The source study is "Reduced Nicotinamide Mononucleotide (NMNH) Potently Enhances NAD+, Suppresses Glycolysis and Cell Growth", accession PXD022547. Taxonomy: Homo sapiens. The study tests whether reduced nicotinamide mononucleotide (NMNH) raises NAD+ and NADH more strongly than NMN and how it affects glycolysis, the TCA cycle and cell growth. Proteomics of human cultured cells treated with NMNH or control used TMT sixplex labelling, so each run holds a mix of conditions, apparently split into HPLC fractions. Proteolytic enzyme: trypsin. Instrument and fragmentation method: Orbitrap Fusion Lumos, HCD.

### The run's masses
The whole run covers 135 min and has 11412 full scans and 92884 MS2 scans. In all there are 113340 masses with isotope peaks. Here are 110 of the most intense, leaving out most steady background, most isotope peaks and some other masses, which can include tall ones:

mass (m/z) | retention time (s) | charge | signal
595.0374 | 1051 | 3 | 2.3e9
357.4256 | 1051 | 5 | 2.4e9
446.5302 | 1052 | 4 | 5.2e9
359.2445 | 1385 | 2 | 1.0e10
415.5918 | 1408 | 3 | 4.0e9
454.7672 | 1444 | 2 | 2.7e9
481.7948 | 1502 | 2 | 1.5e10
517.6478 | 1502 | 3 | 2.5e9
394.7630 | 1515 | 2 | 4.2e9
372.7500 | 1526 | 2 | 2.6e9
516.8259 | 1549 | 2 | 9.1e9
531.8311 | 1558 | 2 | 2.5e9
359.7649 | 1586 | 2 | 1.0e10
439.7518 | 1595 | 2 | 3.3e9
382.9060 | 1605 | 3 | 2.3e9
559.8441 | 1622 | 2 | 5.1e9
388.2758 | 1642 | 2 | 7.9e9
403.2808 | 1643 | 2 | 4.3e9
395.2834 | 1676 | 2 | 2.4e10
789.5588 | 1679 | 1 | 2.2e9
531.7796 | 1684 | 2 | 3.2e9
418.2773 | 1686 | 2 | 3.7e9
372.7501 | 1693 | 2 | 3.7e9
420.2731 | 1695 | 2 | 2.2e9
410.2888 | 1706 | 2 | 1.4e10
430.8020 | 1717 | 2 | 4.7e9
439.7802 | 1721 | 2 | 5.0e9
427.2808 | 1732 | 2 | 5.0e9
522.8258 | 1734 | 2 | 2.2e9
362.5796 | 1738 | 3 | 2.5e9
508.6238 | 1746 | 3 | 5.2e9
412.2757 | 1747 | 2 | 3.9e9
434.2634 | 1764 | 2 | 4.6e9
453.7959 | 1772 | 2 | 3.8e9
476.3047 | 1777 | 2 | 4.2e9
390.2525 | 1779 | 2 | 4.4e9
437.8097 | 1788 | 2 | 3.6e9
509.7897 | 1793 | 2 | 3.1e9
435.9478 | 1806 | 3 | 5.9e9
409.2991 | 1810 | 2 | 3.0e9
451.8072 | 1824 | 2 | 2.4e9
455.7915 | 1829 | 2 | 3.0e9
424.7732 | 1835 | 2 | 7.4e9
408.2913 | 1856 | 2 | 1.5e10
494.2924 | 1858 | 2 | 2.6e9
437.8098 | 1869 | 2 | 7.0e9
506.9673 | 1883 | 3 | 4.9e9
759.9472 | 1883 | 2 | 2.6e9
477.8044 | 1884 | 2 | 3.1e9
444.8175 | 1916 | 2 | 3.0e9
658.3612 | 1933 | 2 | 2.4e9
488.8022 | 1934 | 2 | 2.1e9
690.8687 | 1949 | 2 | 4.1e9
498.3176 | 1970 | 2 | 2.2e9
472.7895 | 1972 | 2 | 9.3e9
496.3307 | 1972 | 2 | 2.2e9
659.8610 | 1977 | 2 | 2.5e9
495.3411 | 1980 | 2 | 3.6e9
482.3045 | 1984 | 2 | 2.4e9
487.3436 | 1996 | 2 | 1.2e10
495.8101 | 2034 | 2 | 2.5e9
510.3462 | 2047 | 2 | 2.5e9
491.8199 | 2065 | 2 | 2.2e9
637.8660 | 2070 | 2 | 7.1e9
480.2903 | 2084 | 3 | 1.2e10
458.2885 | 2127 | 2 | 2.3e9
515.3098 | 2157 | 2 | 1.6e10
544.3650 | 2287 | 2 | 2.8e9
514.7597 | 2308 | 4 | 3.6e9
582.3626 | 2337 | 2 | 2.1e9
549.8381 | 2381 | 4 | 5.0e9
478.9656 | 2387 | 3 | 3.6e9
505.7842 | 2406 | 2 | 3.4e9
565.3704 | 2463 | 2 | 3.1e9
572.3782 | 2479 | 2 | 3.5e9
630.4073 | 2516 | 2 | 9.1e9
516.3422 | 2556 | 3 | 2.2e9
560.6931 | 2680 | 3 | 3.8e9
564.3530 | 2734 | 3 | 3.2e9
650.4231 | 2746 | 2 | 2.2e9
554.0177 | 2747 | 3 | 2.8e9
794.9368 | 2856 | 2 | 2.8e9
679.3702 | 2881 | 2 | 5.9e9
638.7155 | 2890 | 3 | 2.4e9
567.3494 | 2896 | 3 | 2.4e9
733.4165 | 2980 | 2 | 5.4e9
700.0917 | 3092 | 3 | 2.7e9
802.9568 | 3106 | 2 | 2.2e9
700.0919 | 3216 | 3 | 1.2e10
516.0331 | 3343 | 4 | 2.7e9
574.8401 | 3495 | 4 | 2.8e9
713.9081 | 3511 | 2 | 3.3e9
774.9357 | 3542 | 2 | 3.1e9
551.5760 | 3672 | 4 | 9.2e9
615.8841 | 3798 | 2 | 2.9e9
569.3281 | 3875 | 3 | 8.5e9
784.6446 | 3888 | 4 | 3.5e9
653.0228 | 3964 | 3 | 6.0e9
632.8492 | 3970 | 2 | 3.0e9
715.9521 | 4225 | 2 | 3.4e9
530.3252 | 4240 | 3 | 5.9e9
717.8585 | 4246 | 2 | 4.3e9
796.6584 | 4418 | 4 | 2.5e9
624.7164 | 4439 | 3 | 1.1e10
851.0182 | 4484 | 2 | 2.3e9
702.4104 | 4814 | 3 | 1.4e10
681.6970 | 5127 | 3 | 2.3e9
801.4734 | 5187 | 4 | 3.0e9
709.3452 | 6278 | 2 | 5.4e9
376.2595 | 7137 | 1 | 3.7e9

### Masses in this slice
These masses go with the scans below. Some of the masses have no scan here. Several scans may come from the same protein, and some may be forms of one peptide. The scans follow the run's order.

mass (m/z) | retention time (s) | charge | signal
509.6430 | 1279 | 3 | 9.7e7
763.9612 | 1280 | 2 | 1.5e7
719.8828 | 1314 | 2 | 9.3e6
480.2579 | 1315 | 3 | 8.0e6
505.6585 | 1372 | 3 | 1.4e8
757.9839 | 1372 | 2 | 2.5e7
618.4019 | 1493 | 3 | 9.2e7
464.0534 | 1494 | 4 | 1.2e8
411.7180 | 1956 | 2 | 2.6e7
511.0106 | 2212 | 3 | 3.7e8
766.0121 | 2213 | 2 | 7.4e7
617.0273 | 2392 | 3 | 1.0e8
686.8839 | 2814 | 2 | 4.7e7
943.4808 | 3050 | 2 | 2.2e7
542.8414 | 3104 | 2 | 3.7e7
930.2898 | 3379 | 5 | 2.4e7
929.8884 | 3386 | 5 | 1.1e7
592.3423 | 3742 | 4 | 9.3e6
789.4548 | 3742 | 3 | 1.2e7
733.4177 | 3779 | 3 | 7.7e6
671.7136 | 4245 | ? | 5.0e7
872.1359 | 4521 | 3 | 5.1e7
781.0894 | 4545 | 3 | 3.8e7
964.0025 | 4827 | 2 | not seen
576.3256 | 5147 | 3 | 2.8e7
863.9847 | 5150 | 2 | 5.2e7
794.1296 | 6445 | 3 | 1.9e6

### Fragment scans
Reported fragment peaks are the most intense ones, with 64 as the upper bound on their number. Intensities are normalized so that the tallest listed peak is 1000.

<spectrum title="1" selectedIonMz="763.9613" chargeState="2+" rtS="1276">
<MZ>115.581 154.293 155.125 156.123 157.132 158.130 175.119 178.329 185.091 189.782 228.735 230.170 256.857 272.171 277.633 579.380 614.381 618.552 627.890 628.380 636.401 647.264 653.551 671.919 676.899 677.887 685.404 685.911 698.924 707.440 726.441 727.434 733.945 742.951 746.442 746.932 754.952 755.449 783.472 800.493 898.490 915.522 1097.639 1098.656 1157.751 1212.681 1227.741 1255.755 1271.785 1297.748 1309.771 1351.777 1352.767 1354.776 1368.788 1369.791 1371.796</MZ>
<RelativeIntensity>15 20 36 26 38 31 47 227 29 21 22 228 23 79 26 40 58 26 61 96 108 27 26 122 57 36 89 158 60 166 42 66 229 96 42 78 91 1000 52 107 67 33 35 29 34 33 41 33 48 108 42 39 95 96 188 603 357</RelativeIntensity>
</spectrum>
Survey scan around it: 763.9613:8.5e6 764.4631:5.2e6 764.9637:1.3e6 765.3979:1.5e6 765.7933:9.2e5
Explained peaks:
  175.12 y_1
  272.17 y_2
  800.49 y_5
  1157.75 y_6
  579.38 y_6++
  1271.79 y_7
  636.40 y_7++
  671.92 y_8++
  707.44 y_9++
  185.09 b_2
  727.43 b_5
  898.49 b_7
  1255.76 b_8
  628.38 b_8++
  676.90 b_9++
  726.44 y_4-NH3
  783.47 y_5-NH3
  627.89 y_7-NH3++
  698.92 y_9-NH3++
  754.95 precursor-H2O++
  755.45 precursor-NH3++
  614.38 int. AANK[TMT6plex]
  230.17 whole tag
Peptide call: [Acetyl]-AAANK[TMT6plex]GNK[TMT6plex]PR - almost certain
From: Adipose-secreted signaling protein (ADISSP, Q9GZN8)

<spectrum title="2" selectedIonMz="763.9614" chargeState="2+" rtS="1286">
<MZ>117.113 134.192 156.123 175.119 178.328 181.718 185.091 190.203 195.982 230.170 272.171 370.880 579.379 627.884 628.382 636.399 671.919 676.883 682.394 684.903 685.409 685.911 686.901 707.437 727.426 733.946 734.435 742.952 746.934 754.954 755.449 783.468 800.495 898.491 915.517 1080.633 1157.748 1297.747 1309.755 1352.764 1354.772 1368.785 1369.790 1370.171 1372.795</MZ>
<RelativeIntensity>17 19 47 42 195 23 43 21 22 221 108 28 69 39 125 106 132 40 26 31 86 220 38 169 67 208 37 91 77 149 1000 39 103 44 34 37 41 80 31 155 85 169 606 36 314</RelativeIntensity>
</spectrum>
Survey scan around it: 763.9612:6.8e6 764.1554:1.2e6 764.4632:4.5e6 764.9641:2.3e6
Same precursor as scan 1 and at about the same time. Recurring here: that scan's y_1, y_2, y_5, y_6, y_6++, y_7++, y_8++ and y_9++.
Explained peaks:
  175.12 y_1
  272.17 y_2
  800.50 y_5
  1157.75 y_6
  579.38 y_6++
  636.40 y_7++
  671.92 y_8++
  707.44 y_9++
  185.09 b_2
  727.43 b_5
  898.49 b_7
  628.38 b_8++
  783.47 y_5-NH3
  627.88 y_7-NH3++
  754.95 precursor-H2O++
  755.45 precursor-NH3++
  230.17 whole tag
Peptide call: [Acetyl]-AAANK[TMT6plex]GNK[TMT6plex]PR - almost certain
From: Adipose-secreted signaling protein (ADISSP, Q9GZN8)

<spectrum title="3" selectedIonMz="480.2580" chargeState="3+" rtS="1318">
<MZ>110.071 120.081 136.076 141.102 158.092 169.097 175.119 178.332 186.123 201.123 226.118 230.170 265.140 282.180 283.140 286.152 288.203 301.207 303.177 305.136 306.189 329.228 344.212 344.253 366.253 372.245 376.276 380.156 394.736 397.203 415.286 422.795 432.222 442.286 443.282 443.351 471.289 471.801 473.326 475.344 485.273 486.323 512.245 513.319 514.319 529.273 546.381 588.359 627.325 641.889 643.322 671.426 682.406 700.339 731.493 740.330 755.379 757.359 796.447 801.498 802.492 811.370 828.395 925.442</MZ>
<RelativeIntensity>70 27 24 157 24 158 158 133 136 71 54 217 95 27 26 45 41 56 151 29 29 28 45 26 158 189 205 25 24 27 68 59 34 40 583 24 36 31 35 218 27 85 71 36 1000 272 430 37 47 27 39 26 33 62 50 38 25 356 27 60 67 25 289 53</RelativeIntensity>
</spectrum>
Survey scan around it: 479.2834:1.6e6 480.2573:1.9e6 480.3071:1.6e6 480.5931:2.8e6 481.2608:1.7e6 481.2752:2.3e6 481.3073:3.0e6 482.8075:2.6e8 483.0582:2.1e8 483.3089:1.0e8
Explained peaks:
  175.12 y_1
  303.18 y_2
  432.22 y_3
  529.27 y_4
  265.14 y_4++
  643.32 y_5
  700.34 y_6
  757.36 y_7
  828.40 y_8
  925.44 y_9
  301.21 b_1
  372.25 b_2
  443.28 b_3
  514.32 b_4
  682.41 b_6
  796.45 b_8
  158.09 y_1-NH3
  286.15 y_2-NH3
  512.25 y_4-NH3
  740.33 y_7-NH3
  811.37 y_8-NH3
  344.25 a_2
  415.29 a_3
  486.32 a_4
  141.10 int. AP-CO
  169.10 int. AP
  226.12 int. PAG
  283.14 int. PAGG
  230.17 whole tag
Peptide call: [TMT6plex]-AAAAPAGGNPEQR - almost certain
From: Male-specific lethal 1 homolog (MSL1, Q68DK7)

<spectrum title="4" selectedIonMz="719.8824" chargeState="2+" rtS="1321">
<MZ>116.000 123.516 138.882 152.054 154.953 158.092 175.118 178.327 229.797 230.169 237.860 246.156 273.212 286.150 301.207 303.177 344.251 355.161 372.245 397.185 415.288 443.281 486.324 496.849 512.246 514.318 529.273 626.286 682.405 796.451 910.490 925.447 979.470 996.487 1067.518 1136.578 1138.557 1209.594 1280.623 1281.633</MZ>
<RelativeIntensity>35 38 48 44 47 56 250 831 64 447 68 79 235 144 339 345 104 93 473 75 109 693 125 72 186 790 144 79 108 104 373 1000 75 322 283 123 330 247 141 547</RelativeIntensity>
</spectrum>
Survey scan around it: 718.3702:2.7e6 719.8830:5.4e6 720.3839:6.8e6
The same neutral mass as scan 3, at another charge and at about the same time. The peaks in common include that scan's b_3, b_4, b_6, b_8, y_1, y_2, y_4 and y_9.
Explained peaks:
  175.12 y_1
  303.18 y_2
  529.27 y_4
  925.45 y_9
  996.49 y_10
  1067.52 y_11
  1138.56 y_12
  301.21 b_1
  372.25 b_2
  443.28 b_3
  514.32 b_4
  682.41 b_6
  796.45 b_8
  910.49 b_9
  1136.58 b_11
  158.09 y_1-NH3
  286.15 y_2-NH3
  512.25 y_4-NH3
  626.29 y_5-NH3
  979.47 y_10-NH3
  273.21 a_1
  344.25 a_2
  415.29 a_3
  486.32 a_4
  355.16 int. PEQ
  397.19 int. PAGGN
  230.17 whole tag
Peptide call: [TMT6plex]-AAAAPAGGNPEQR - almost certain
From: Male-specific lethal 1 homolog (MSL1, Q68DK7)

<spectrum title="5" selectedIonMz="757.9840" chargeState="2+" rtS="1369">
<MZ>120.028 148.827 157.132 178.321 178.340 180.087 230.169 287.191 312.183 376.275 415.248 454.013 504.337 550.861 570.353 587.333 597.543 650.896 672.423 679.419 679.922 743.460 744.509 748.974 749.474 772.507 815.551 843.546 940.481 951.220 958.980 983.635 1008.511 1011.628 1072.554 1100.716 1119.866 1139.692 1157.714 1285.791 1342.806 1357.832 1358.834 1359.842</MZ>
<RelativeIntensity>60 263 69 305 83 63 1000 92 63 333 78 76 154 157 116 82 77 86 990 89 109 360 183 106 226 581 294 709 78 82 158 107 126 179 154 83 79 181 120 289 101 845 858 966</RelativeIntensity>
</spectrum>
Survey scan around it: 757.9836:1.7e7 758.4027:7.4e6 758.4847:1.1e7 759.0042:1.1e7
Explained peaks:
  376.28 y_1
  504.34 y_2
  672.42 y_4
  743.46 y_5
  1100.72 y_6
  550.86 y_6++
  287.19 b_1
  415.25 b_2
  772.51 b_3
  843.55 b_4
  1011.63 b_6
  1139.69 b_7
  570.35 b_7++
  744.51 a_3
  815.55 a_4
  983.64 a_6
  748.97 precursor-H2O++
  749.47 precursor-NH3++
  230.17 whole tag
Peptide call: [TMT6plex]-GQK[TMT6plex]APAQK[TMT6plex] - almost certain
From: Large ribosomal subunit protein eL14 (RPL14, P50914)

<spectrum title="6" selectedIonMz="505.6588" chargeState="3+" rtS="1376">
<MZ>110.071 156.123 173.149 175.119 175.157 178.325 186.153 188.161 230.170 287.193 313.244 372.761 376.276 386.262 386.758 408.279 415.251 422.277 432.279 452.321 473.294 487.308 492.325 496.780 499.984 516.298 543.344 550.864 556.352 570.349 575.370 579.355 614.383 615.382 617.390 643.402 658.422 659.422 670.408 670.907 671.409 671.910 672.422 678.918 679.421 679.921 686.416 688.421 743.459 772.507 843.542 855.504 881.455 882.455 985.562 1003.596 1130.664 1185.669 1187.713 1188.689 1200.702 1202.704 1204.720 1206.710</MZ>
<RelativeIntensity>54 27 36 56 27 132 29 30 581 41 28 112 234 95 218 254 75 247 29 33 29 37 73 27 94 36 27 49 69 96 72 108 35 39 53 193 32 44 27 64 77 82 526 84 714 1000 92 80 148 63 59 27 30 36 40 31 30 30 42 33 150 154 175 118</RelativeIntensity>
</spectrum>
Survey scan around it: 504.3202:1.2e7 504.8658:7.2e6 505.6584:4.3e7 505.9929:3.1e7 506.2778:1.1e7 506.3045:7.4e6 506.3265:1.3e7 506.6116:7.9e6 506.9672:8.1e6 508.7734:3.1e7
Same neutral mass as scan 5, in a different charge state and at about the same time. The peaks in common include scan 5's b_2, b_3, b_4, b_7++, y_1, y_4, y_5 and y_6++.
Explained peaks:
  376.28 y_1
  575.37 y_3
  672.42 y_4
  743.46 y_5
  550.86 y_6++
  287.19 b_1
  415.25 b_2
  772.51 b_3
  386.76 b_3++
  843.54 b_4
  422.28 b_4++
  570.35 b_7++
  487.31 y_2-NH3
  499.98 precursor-NH3+++
  230.17 whole tag
Peptide call: [TMT6plex]-GQK[TMT6plex]APAQK[TMT6plex] - almost certain
From: Large ribosomal subunit protein eL14 (RPL14, P50914)

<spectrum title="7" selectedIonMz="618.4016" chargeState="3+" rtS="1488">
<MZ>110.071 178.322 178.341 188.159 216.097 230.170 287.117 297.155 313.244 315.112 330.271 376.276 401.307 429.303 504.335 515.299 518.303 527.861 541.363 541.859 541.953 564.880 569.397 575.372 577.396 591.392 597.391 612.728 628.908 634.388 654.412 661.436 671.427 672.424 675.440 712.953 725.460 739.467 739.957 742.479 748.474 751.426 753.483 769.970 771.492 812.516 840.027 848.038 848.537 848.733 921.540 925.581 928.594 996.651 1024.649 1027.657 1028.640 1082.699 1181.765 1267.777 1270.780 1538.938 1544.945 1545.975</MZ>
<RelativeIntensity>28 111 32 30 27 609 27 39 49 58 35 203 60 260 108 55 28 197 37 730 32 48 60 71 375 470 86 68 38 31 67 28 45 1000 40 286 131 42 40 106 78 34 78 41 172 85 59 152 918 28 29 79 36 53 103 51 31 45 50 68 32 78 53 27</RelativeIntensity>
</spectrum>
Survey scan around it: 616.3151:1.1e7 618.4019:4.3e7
Explained peaks:
  376.28 y_1
  504.34 y_2
  575.37 y_3
  672.42 y_4
  771.49 y_5
  564.88 y_6++
  628.91 y_7++
  712.95 y_9++
  748.47 y_10++
  429.30 b_2
  597.39 b_4
  541.86 b_6++
  591.39 b_7++
  675.44 b_9++
  739.47 b_10++
  654.41 y_4-H2O
  739.96 y_10-NH3++
  330.27 a_1
  401.31 a_2
  569.40 a_4
  612.73 precursor-NH3+++
  297.16 int. PAQ
  753.48 int. PAQK[TMT6plex]V
  230.17 whole tag
Peptide call: K[TMT6plex]APAQK[TMT6plex]VPAQK[TMT6plex] - almost certain
From: Large ribosomal subunit protein eL14 (RPL14, P50914)

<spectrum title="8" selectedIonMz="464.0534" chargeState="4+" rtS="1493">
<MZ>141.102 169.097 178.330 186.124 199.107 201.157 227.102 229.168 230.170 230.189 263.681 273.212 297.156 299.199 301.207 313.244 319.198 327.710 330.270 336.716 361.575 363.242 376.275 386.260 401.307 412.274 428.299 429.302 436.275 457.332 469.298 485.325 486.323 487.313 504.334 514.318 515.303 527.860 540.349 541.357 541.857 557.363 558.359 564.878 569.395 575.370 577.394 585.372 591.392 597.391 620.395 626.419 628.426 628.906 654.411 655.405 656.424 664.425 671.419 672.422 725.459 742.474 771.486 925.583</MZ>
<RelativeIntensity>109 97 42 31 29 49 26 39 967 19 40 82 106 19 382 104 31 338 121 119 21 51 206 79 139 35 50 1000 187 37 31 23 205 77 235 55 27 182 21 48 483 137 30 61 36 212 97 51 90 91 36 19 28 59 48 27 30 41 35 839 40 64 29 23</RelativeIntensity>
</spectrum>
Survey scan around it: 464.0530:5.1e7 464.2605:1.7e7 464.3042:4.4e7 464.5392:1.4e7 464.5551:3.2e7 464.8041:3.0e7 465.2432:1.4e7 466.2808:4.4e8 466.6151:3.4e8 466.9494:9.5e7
Same neutral mass as scan 7, at another charge and at about the same time. Recurring here: scan 7's b_7++, y_1, y_2, y_3, y_4, y_5, y_6++ and y_7++.
Explained peaks:
  376.28 y_1
  504.33 y_2
  575.37 y_3
  672.42 y_4
  336.72 y_4++
  771.49 y_5
  564.88 y_6++
  628.91 y_7++
  664.43 y_8++
  429.30 b_2
  263.68 b_3++
  597.39 b_4
  299.20 b_4++
  541.86 b_6++
  361.58 b_6+++
  591.39 b_7++
  486.32 y_2-H2O
  557.36 y_3-H2O
  654.41 y_4-H2O
  620.40 y_7-NH3++
  412.27 b_2-NH3
  330.27 a_1
  401.31 a_2
  569.40 a_4
  141.10 int. AP-CO
  169.10 int. AP
  297.16 int. PAQ
  457.33 int. K[TMT6plex]V
  656.42 int. AQK[TMT6plex]V
  230.17 whole tag
Peptide call: K[TMT6plex]APAQK[TMT6plex]VPAQK[TMT6plex] - more likely than not or [TMT6plex]-KAPAQK[TMT6plex]VPAQK[TMT6plex] - less likely
From: Large ribosomal subunit protein eL14 (RPL14, P50914)

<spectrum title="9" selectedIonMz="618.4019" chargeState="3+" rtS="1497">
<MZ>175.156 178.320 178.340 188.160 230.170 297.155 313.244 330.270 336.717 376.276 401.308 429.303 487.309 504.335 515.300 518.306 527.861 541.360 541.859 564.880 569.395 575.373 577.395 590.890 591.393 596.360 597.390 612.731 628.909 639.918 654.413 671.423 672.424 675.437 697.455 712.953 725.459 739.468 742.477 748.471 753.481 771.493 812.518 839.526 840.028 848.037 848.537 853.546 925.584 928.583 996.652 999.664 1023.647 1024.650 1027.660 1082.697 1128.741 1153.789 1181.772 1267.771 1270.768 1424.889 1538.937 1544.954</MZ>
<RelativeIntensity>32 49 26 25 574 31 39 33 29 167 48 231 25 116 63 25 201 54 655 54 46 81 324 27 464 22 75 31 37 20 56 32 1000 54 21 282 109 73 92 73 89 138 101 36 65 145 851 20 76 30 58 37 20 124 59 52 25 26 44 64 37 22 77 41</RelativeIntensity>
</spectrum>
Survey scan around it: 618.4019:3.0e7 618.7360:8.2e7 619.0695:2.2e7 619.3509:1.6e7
Same precursor as scan 7 and at about the same time. Recurring here: scan 7's y_2, y_3, y_4, y_5, y_6++, y_7++, y_9++ and y_10++.
Explained peaks:
  376.28 y_1
  504.34 y_2
  575.37 y_3
  672.42 y_4
  336.72 y_4++
  771.49 y_5
  1128.74 y_6
  564.88 y_6++
  628.91 y_7++
  1424.89 y_9
  712.95 y_9++
  748.47 y_10++
  429.30 b_2
  597.39 b_4
  541.86 b_6++
  1181.77 b_7
  591.39 b_7++
  639.92 b_8++
  675.44 b_9++
  739.47 b_10++
  487.31 y_2-NH3
  654.41 y_4-H2O
  330.27 a_1
  401.31 a_2
  569.40 a_4
  1153.79 a_7
  612.73 precursor-NH3+++
  297.16 int. PAQ
  753.48 int. PAQK[TMT6plex]V
  230.17 whole tag
Peptide call: K[TMT6plex]APAQK[TMT6plex]VPAQK[TMT6plex] - highly likely
From: Large ribosomal subunit protein eL14 (RPL14, P50914)

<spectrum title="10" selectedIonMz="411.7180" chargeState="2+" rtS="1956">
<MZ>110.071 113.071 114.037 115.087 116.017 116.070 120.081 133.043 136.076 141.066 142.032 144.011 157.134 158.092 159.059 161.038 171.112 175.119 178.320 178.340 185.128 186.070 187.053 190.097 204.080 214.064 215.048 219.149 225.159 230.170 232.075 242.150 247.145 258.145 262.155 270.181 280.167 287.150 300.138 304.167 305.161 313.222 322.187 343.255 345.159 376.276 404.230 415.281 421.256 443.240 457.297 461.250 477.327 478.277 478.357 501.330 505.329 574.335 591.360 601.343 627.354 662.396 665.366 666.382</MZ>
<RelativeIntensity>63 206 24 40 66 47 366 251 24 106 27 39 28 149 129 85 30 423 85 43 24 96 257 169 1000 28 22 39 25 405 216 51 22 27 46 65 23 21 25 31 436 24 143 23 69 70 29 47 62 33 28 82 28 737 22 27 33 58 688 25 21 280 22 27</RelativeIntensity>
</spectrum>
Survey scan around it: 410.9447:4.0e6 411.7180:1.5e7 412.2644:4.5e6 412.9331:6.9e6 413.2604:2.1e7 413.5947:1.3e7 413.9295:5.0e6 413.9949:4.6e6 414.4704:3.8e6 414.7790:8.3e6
Explained peaks: -
Peptide call: no peptide assigned

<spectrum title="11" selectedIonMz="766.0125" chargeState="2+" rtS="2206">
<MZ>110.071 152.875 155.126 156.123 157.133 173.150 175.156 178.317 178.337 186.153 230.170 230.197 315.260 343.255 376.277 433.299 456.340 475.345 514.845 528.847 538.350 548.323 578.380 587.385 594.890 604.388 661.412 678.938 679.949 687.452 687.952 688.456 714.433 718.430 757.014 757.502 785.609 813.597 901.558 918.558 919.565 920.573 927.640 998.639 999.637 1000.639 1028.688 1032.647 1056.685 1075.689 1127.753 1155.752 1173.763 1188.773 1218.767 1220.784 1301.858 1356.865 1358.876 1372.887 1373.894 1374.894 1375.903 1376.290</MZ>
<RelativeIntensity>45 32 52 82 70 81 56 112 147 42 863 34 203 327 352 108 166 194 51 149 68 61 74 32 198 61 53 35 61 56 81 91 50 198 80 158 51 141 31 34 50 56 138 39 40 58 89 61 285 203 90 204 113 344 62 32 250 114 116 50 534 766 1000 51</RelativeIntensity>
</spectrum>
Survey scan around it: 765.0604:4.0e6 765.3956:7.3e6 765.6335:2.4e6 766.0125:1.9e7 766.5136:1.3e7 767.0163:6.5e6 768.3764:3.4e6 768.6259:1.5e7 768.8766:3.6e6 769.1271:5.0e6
Explained peaks:
  376.28 y_1
  475.35 y_2
  604.39 y_3
  718.43 y_4
  1075.69 y_5
  538.35 y_5++
  1188.77 y_6
  594.89 y_6++
  343.26 b_1
  456.34 b_2
  813.60 b_3
  927.64 b_4
  1056.69 b_5
  528.85 b_5++
  1155.75 b_6
  578.38 b_6++
  315.26 a_1
  785.61 a_3
  1028.69 a_5
  1127.75 a_6
  757.01 precursor-H2O++
  757.50 precursor-NH3++
  714.43 int. IK[TMT6plex]NE
  230.17 whole tag
Peptide call: [TMT6plex]-IIK[TMT6plex]NEVK[TMT6plex] - almost certain
From: Large ribosomal subunit protein eL14 (RPL14, P50914)

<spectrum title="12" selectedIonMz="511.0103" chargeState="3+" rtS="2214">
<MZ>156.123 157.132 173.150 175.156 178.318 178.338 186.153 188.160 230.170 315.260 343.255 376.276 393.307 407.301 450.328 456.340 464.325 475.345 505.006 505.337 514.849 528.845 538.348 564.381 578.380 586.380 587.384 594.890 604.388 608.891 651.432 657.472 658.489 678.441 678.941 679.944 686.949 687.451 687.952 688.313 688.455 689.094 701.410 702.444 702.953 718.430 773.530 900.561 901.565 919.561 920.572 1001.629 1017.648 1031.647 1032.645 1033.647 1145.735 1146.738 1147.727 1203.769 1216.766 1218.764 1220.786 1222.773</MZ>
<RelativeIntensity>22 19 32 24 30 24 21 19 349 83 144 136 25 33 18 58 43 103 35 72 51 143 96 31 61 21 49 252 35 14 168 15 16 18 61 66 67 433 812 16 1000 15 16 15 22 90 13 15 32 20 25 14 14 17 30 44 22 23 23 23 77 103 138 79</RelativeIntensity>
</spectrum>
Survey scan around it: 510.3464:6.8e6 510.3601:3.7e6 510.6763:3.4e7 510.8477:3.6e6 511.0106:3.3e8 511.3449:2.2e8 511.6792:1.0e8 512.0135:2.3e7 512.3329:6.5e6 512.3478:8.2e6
Same neutral mass as scan 11, at another charge and at about the same time. Shared peaks include that scan's b_5++, b_6++, y_1, y_2, y_3, y_4, y_5++ and y_6++.
Explained peaks:
  376.28 y_1
  475.35 y_2
  604.39 y_3
  718.43 y_4
  538.35 y_5++
  594.89 y_6++
  343.26 b_1
  456.34 b_2
  407.30 b_3++
  464.33 b_4++
  528.85 b_5++
  578.38 b_6++
  586.38 y_3-H2O
  701.41 y_4-NH3
  315.26 a_1
  505.01 precursor-H2O+++
  505.34 precursor-NH3+++
  230.17 whole tag
Peptide call: [TMT6plex]-IIK[TMT6plex]NEVK[TMT6plex] - almost certain
From: Large ribosomal subunit protein eL14 (RPL14, P50914)

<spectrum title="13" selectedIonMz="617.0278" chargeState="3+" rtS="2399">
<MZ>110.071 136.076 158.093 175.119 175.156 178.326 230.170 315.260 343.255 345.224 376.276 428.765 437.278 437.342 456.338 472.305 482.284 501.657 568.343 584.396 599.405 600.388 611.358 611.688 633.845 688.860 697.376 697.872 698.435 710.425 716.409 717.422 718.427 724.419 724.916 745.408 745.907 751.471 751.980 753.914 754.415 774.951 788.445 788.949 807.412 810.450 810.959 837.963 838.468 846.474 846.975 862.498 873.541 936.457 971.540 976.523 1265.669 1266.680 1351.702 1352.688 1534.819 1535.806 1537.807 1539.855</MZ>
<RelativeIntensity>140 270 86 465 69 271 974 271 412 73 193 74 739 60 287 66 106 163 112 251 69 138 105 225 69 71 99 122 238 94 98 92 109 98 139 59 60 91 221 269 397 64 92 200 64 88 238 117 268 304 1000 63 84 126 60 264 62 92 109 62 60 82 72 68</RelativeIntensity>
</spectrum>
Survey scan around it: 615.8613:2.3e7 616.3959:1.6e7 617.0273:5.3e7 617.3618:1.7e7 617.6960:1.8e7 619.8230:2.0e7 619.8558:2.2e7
Explained peaks:
  175.12 y_1
  873.54 y_5
  437.28 y_5++
  1265.67 y_8
  697.38 y_9++
  753.91 y_10++
  343.26 b_1
  456.34 b_2
  584.40 b_3
  698.44 b_4
  976.52 b_6
  724.42 b_8++
  788.45 b_9++
  158.09 y_1-NH3
  428.77 y_5-NH3++
  971.54 y_6-NH3
  688.86 y_9-NH3++
  745.41 y_10-NH3++
  315.26 a_1
  611.36 precursor-NH3+++
  136.08 imm(Y)
  230.17 whole tag
  611.69 precursor-NH3+++ M+1
  697.87 y_9++ M+1
  724.92 b_8++ M+1
  745.91 y_10-NH3++ M+1
  754.42 y_10++ M+1
  1266.68 y_8 M+1
Peptide call: [TMT6plex]-ILQNYDNK[TMT6plex]QVR - almost certain
From: E3 SUMO-protein ligase RanBP2 (RANBP2, P49792) (or a close relative)

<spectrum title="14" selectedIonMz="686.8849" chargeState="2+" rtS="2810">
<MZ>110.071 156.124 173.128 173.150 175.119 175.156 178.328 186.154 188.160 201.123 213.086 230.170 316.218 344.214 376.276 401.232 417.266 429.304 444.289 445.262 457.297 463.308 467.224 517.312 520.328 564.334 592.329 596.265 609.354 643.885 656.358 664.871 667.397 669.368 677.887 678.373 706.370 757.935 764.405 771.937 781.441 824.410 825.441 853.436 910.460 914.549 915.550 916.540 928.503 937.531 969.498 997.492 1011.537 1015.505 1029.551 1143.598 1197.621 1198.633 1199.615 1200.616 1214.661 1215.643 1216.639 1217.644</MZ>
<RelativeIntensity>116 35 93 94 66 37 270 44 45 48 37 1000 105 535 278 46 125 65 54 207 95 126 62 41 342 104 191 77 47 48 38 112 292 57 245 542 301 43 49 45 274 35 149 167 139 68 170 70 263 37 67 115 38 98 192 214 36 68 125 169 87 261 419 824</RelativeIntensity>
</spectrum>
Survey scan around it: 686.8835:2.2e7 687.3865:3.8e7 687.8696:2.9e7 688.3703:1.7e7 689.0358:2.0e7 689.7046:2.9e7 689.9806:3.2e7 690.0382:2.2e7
Explained peaks:
  376.28 y_1
  463.31 y_2
  520.33 y_3
  667.40 y_4
  781.44 y_5
  928.50 y_6
  1029.55 y_7
  344.21 b_1
  445.26 b_2
  592.33 b_3
  706.37 b_4
  853.44 b_5
  910.46 b_6
  997.49 b_7
  764.41 y_5-NH3
  1011.54 y_7-H2O
  316.22 a_1
  417.27 a_2
  564.33 a_3
  825.44 a_5
  969.50 a_7
  678.37 precursor-NH3++
  230.17 whole tag
Peptide call: [TMT6plex]-NTFNFGSK[TMT6plex] - almost certain
From: E3 SUMO-protein ligase RanBP2 (RANBP2, P49792)

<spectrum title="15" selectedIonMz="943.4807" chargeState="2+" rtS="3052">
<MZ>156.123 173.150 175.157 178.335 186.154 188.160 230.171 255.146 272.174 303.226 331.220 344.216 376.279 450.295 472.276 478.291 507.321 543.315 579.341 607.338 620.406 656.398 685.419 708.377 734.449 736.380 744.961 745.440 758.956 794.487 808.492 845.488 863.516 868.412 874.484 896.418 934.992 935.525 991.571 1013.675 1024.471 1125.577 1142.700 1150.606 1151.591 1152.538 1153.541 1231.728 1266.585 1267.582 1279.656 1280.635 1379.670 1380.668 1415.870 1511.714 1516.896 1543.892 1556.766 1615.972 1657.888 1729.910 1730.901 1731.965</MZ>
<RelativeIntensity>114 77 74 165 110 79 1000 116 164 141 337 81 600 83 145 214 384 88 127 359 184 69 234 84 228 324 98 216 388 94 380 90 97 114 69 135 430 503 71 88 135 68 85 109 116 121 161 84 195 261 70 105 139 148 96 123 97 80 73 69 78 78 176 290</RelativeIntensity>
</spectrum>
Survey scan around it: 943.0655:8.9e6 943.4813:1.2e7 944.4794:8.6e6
Explained peaks:
  376.28 y_1
  507.32 y_2
  620.41 y_3
  734.45 y_4
  1150.61 y_7
  1279.66 y_8
  331.22 b_1
  478.29 b_2
  607.34 b_3
  736.38 b_4
  896.42 b_5
  1024.47 b_6
  1152.54 b_7
  1266.59 b_8
  1379.67 b_9
  845.49 y_5-NH3
  303.23 a_1
  450.30 a_2
  579.34 a_3
  868.41 a_5
  934.99 precursor-NH3++
  230.17 whole tag
  1153.54 b_7 M+1
  1267.58 b_8 M+1
  1380.67 b_9 M+1
Peptide call: [TMT6plex]-TFEEC[Carbamidomethyl]QQNLMK[TMT6plex] - almost certain
From: E3 SUMO-protein ligase RanBP2 (RANBP2, P49792)

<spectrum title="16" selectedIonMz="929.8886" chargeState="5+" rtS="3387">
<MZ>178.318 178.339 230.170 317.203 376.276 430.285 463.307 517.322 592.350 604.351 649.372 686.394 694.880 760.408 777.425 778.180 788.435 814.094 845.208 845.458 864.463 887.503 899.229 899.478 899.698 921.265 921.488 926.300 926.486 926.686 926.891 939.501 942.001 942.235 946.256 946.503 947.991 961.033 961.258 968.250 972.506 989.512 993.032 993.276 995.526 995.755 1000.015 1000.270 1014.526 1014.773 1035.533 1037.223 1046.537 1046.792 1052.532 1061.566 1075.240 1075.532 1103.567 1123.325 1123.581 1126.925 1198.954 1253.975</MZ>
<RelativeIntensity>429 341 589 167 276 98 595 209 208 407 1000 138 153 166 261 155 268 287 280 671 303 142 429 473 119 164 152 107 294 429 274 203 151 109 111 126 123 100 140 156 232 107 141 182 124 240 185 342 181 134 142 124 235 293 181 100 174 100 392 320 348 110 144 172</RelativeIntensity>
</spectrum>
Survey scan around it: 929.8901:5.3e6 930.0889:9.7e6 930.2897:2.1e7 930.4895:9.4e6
Explained peaks:
  376.28 y_1
  463.31 y_2
  592.35 y_3
  649.37 y_4
  777.43 y_5
  864.46 y_6
  1052.53 y_8
  814.09 y_18+++
  1075.24 y_23+++
  317.20 b_1
  430.29 b_2
  517.32 b_3
  604.35 b_4
  788.44 b_6
  887.50 b_7
  1061.57 b_9
  947.99 b_14++
  1103.57 b_17++
  760.41 y_5-NH3
  926.30 precursor-H2O^5
  926.49 precursor-NH3^5
  230.17 whole tag
  926.69 precursor-NH3^5 M+1
  926.89 precursor-NH3^5 M+2
Peptide call: [TMT6plex]-SISSPSVSSETMDK[TMT6plex]PVDLSTRK[TMT6plex]EIDTDSTSQGESK[TMT6plex] - almost certain
From: E3 SUMO-protein ligase RanBP2 (RANBP2, P49792)

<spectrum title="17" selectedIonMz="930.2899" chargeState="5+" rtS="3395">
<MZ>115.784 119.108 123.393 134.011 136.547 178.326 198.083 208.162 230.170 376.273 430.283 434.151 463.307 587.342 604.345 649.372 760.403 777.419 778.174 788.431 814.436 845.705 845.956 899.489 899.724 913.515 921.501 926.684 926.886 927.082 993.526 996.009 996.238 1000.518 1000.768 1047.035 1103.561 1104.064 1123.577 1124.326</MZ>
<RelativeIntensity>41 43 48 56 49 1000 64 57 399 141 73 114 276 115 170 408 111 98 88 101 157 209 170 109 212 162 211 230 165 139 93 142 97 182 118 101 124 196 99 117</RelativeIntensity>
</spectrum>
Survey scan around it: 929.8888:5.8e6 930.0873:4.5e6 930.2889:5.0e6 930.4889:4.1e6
Explained peaks:
  376.27 y_1
  463.31 y_2
  649.37 y_4
  777.42 y_5
  430.28 b_2
  604.35 b_4
  788.43 b_6
  1103.56 b_17++
  760.40 y_5-NH3
  230.17 whole tag
  1104.06 b_17++ M+1
Peptide call: [TMT6plex]-SISSPSVSSETMDK[TMT6plex]PVDLSTRK[TMT6plex]EIDTDSTSQGESK[TMT6plex] isolated at M+2 - about even
From: E3 SUMO-protein ligase RanBP2 (RANBP2, P49792), if the peptide is right

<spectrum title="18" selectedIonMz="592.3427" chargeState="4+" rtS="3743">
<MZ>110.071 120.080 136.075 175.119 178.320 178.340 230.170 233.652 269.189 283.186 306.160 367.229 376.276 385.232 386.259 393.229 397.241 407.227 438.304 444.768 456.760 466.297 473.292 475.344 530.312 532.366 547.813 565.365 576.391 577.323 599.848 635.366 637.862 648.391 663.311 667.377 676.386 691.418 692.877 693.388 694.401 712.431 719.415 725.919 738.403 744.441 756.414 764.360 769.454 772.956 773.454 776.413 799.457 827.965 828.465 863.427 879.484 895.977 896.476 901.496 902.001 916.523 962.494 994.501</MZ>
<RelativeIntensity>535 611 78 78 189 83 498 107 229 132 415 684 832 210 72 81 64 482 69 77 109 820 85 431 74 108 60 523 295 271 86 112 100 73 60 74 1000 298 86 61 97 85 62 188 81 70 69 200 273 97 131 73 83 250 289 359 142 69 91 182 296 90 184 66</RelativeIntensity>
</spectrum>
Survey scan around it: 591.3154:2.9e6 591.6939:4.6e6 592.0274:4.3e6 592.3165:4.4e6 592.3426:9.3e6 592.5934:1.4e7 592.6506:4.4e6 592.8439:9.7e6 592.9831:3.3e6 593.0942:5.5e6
Explained peaks:
  376.28 y_1
  475.34 y_2
  576.39 y_3
  691.42 y_4
  879.48 y_6
  994.50 y_7
  676.39 y_8++
  725.92 y_9++
  799.46 y_10++
  827.97 y_11++
  901.50 y_12++
  667.38 y_14+++
  367.23 b_1
  466.30 b_2
  233.65 b_2++
  565.37 b_3
  283.19 b_3++
  712.43 b_4
  769.45 b_5
  385.23 b_5++
  916.52 b_6
  744.44 b_9++
  772.96 b_10++
  895.98 b_12++
  438.30 a_2
  473.29 int. K[TMT6plex]D
  530.31 int. K[TMT6plex]DG
  110.07 imm(H)
  120.08 imm(F)
  230.17 whole tag
  773.45 b_10++ M+1
  828.47 y_11++ M+1
  896.48 b_12++ M+1
  902.00 y_12++ M+1
Peptide call: [TMT6plex]-HVVFGFVK[TMT6plex]DGMDTVK[TMT6plex] - almost certain
From: E3 SUMO-protein ligase RanBP2 (RANBP2, P49792)
Further peaks fit a co-eluting peptide: [TMT6plex]-EAFVHVVTLEDMR, charge 3, m/z 592.32; its peaks: y_1 175.12, y_2 306.16, y_5 663.31, y_6 764.36, y_7 863.43, y_8 962.49

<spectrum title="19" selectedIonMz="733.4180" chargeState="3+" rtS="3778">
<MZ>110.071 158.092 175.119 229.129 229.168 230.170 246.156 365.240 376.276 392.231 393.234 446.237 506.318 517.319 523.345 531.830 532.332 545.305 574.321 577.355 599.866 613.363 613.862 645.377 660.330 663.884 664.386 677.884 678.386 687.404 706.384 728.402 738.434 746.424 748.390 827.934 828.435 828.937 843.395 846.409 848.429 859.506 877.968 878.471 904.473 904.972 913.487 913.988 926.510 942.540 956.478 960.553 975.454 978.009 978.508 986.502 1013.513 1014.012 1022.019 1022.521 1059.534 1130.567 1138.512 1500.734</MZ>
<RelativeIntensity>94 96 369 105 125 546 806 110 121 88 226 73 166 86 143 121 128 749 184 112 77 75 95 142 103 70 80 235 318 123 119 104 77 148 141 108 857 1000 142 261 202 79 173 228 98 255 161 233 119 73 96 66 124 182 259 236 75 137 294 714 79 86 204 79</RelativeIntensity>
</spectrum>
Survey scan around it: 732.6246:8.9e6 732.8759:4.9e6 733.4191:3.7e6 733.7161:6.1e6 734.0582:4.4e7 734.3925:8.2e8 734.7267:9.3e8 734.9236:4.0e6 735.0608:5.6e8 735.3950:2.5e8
Explained peaks:
  376.28 y_1
  523.35 y_2
  738.43 y_4
  926.51 y_6
  517.32 b_3
  645.38 b_4
  746.42 b_5
  859.51 b_6
  960.55 b_7
  506.32 y_2-NH3
  942.54 b_7-H2O
  230.17 whole tag
Peptide call: [TMT6plex]-STVQTITVGGVSTSQFK[TMT6plex] - highly likely
From: Protein lin-54 homolog (LIN54, Q6MZP7)
Further peaks fit a co-eluting peptide: [TMT6plex]-YLAEK[TMT6plex]YEWDVAEAR, charge 3, m/z 734.39; its peaks: y_1 175.12, y_2 246.16, y_4 446.24, y_5 545.31, b_3 577.36, y_6 660.33, y_7 846.41, y_8 975.45, y_9 1138.51

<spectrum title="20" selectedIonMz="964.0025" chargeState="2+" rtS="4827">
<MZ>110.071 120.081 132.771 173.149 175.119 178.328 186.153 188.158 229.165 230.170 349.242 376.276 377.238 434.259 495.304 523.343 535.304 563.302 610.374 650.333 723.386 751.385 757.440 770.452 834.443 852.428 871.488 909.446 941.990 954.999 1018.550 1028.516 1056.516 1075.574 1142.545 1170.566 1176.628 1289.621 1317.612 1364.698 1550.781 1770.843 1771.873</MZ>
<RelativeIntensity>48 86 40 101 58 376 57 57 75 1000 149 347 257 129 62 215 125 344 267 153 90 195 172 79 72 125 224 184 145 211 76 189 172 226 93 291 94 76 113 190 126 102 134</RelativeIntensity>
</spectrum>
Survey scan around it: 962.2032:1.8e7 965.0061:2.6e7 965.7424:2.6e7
Explained peaks:
  376.28 y_1
  523.34 y_2
  610.37 y_3
  757.44 y_4
  871.49 y_5
  1018.55 y_6
  1075.57 y_7
  1176.63 y_8
  1364.70 y_10
  1550.78 y_12
  377.24 b_1
  434.26 b_2
  563.30 b_3
  650.33 b_4
  751.39 b_5
  852.43 b_6
  909.45 b_7
  1056.52 b_8
  1170.57 b_9
  1317.61 b_10
  349.24 a_1
  535.30 a_3
  723.39 a_5
  1028.52 a_8
  955.00 precursor-H2O++
  120.08 imm(F)
  230.17 whole tag
Peptide call: [TMT6plex]-FGESTTGFNFSFK[TMT6plex] - almost certain
From: E3 SUMO-protein ligase RanBP2 (RANBP2, P49792)

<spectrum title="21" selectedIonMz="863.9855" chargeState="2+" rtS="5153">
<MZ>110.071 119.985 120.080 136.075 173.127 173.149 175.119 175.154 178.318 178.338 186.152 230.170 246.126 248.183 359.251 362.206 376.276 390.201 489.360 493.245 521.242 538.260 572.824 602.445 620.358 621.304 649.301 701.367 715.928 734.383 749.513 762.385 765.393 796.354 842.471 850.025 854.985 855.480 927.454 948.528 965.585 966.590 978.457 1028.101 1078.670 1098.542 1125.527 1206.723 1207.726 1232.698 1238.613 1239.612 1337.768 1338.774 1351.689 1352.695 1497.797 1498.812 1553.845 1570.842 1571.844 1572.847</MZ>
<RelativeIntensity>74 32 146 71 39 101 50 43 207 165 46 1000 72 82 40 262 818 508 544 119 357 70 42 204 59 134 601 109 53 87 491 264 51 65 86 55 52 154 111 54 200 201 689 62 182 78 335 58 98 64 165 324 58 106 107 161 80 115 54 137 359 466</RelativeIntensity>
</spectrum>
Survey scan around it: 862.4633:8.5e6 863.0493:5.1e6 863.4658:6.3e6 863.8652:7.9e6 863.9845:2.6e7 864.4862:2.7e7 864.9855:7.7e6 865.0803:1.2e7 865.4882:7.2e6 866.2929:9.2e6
Explained peaks:
  376.28 y_1
  489.36 y_2
  602.45 y_3
  749.51 y_4
  965.59 y_6
  1078.67 y_7
  1206.72 y_8
  1337.77 y_9
  390.20 b_1
  521.24 b_2
  649.30 b_3
  762.39 b_4
  978.46 b_6
  1125.53 b_7
  1238.61 b_8
  1351.69 b_9
  359.25 y_1-NH3
  362.21 a_1
  493.25 a_2
  621.30 a_3
  854.99 precursor-H2O++
  855.48 precursor-NH3++
  120.08 imm(F)
  230.17 whole tag
  966.59 y_6 M+1
  1352.70 b_9 M+1
Peptide call: [TMT6plex]-C[Carbamidomethyl]MQLTDFILK[TMT6plex] - almost certain
From: Large ribosomal subunit protein eL14 (RPL14, P50914)

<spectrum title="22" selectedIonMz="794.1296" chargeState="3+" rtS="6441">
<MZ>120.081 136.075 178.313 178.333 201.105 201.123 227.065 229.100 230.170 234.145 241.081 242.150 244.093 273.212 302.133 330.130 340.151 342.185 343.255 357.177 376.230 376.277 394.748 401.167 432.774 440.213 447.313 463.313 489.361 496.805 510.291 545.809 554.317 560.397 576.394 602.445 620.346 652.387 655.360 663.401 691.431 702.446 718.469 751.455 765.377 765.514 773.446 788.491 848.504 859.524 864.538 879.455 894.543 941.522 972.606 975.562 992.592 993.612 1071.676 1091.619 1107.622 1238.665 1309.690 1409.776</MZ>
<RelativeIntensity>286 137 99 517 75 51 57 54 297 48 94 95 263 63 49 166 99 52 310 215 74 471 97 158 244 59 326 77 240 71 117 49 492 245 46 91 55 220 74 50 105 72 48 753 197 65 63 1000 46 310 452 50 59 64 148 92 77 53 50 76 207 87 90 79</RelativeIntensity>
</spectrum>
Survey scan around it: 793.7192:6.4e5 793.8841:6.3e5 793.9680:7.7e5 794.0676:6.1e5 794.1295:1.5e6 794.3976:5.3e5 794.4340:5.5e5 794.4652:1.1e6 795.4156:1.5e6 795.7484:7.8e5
Explained peaks:
  376.28 y_1
  447.31 y_2
  560.40 y_3
  691.43 y_4
  788.49 y_5
  394.75 y_5++
  859.52 y_6
  972.61 y_7
  1071.68 y_8
  343.26 b_1
  652.39 b_4
  751.46 b_5
  864.54 b_6
  992.59 b_7
  1107.62 b_8
  1238.67 b_9
  1309.69 b_10
  975.56 b_7-NH3
  201.11 int. PM-CO
  229.10 int. PM
  242.15 int. LQ
  244.09 int. QD
  342.19 int. PML
  357.18 int. LQD
  230.17 whole tag
Peptide call: [TMT6plex]-IPPDVLQDMAVIAPMLAK[TMT6plex] - almost certain
From: Protein-tyrosine sulfotransferase 1 (TPST1, O60507)

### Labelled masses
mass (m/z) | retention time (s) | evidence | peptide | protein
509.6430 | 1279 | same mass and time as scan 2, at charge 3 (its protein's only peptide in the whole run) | [Acetyl]-AAANK[TMT6plex]GNK[TMT6plex]PR | ADISSP (rests on one peptide)
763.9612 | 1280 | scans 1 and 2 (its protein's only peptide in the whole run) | [Acetyl]-AAANK[TMT6plex]GNK[TMT6plex]PR | ADISSP (rests on one peptide)
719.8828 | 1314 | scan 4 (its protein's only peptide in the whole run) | [TMT6plex]-AAAAPAGGNPEQR | MSL1 (rests on one peptide)
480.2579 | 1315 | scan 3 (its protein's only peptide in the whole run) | [TMT6plex]-AAAAPAGGNPEQR | MSL1 (rests on one peptide)
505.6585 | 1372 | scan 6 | [TMT6plex]-GQK[TMT6plex]APAQK[TMT6plex] | RPL14
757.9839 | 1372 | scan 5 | [TMT6plex]-GQK[TMT6plex]APAQK[TMT6plex] | RPL14
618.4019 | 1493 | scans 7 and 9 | K[TMT6plex]APAQK[TMT6plex]VPAQK[TMT6plex] | RPL14
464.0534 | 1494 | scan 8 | K[TMT6plex]APAQK[TMT6plex]VPAQK[TMT6plex] (site uncertain) | RPL14
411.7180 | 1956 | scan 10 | unknown | -
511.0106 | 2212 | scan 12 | [TMT6plex]-IIK[TMT6plex]NEVK[TMT6plex] | RPL14
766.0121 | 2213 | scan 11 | [TMT6plex]-IIK[TMT6plex]NEVK[TMT6plex] | RPL14
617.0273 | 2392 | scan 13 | [TMT6plex]-ILQNYDNK[TMT6plex]QVR | RANBP2 (or a close relative)
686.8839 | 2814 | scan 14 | [TMT6plex]-NTFNFGSK[TMT6plex] | RANBP2
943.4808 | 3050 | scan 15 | [TMT6plex]-TFEEC[Carbamidomethyl]QQNLMK[TMT6plex] | RANBP2
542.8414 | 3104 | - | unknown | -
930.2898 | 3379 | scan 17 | [TMT6plex]-SISSPSVSSETMDK[TMT6plex]PVDLSTRK[TMT6plex]EIDTDSTSQGESK[TMT6plex] isolated at M+2 (uncertain) | RANBP2, if the peptide is right
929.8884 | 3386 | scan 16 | [TMT6plex]-SISSPSVSSETMDK[TMT6plex]PVDLSTRK[TMT6plex]EIDTDSTSQGESK[TMT6plex] | RANBP2
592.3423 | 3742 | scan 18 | [TMT6plex]-HVVFGFVK[TMT6plex]DGMDTVK[TMT6plex] | RANBP2
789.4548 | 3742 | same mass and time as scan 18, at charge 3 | [TMT6plex]-HVVFGFVK[TMT6plex]DGMDTVK[TMT6plex] | RANBP2
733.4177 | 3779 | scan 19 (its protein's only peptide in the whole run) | [TMT6plex]-STVQTITVGGVSTSQFK[TMT6plex] | LIN54 (rests on one peptide)
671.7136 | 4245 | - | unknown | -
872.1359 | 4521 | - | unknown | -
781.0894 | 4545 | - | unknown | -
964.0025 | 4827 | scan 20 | [TMT6plex]-FGESTTGFNFSFK[TMT6plex] | RANBP2
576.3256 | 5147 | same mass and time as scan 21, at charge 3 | [TMT6plex]-C[Carbamidomethyl]MQLTDFILK[TMT6plex] | RPL14
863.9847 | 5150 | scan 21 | [TMT6plex]-C[Carbamidomethyl]MQLTDFILK[TMT6plex] | RPL14
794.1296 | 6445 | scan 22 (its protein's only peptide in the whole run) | [TMT6plex]-IPPDVLQDMAVIAPMLAK[TMT6plex] | TPST1 (rests on one peptide)

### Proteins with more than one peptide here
- Scans 5, 6, 7, 8, 9, 11, 12 and 21: 4 peptides of Large ribosomal subunit protein eL14 (RPL14, P50914). These scans cover residues 54-63, 122-128, 172-182 and 197-204 of its 215 residues.
- Scans 13, 14, 15, 16, 18 and 20: 6 peptides of E3 SUMO-protein ligase RanBP2 (RANBP2, P49792). These scans cover residues 1097-1104, 2260-2272, 2359-2369, 2802-2836, 3036-3046 and 3186-3200 of its 3224 residues. 1 of the peptides could also come from a close relative. Scan 17 may belong here too.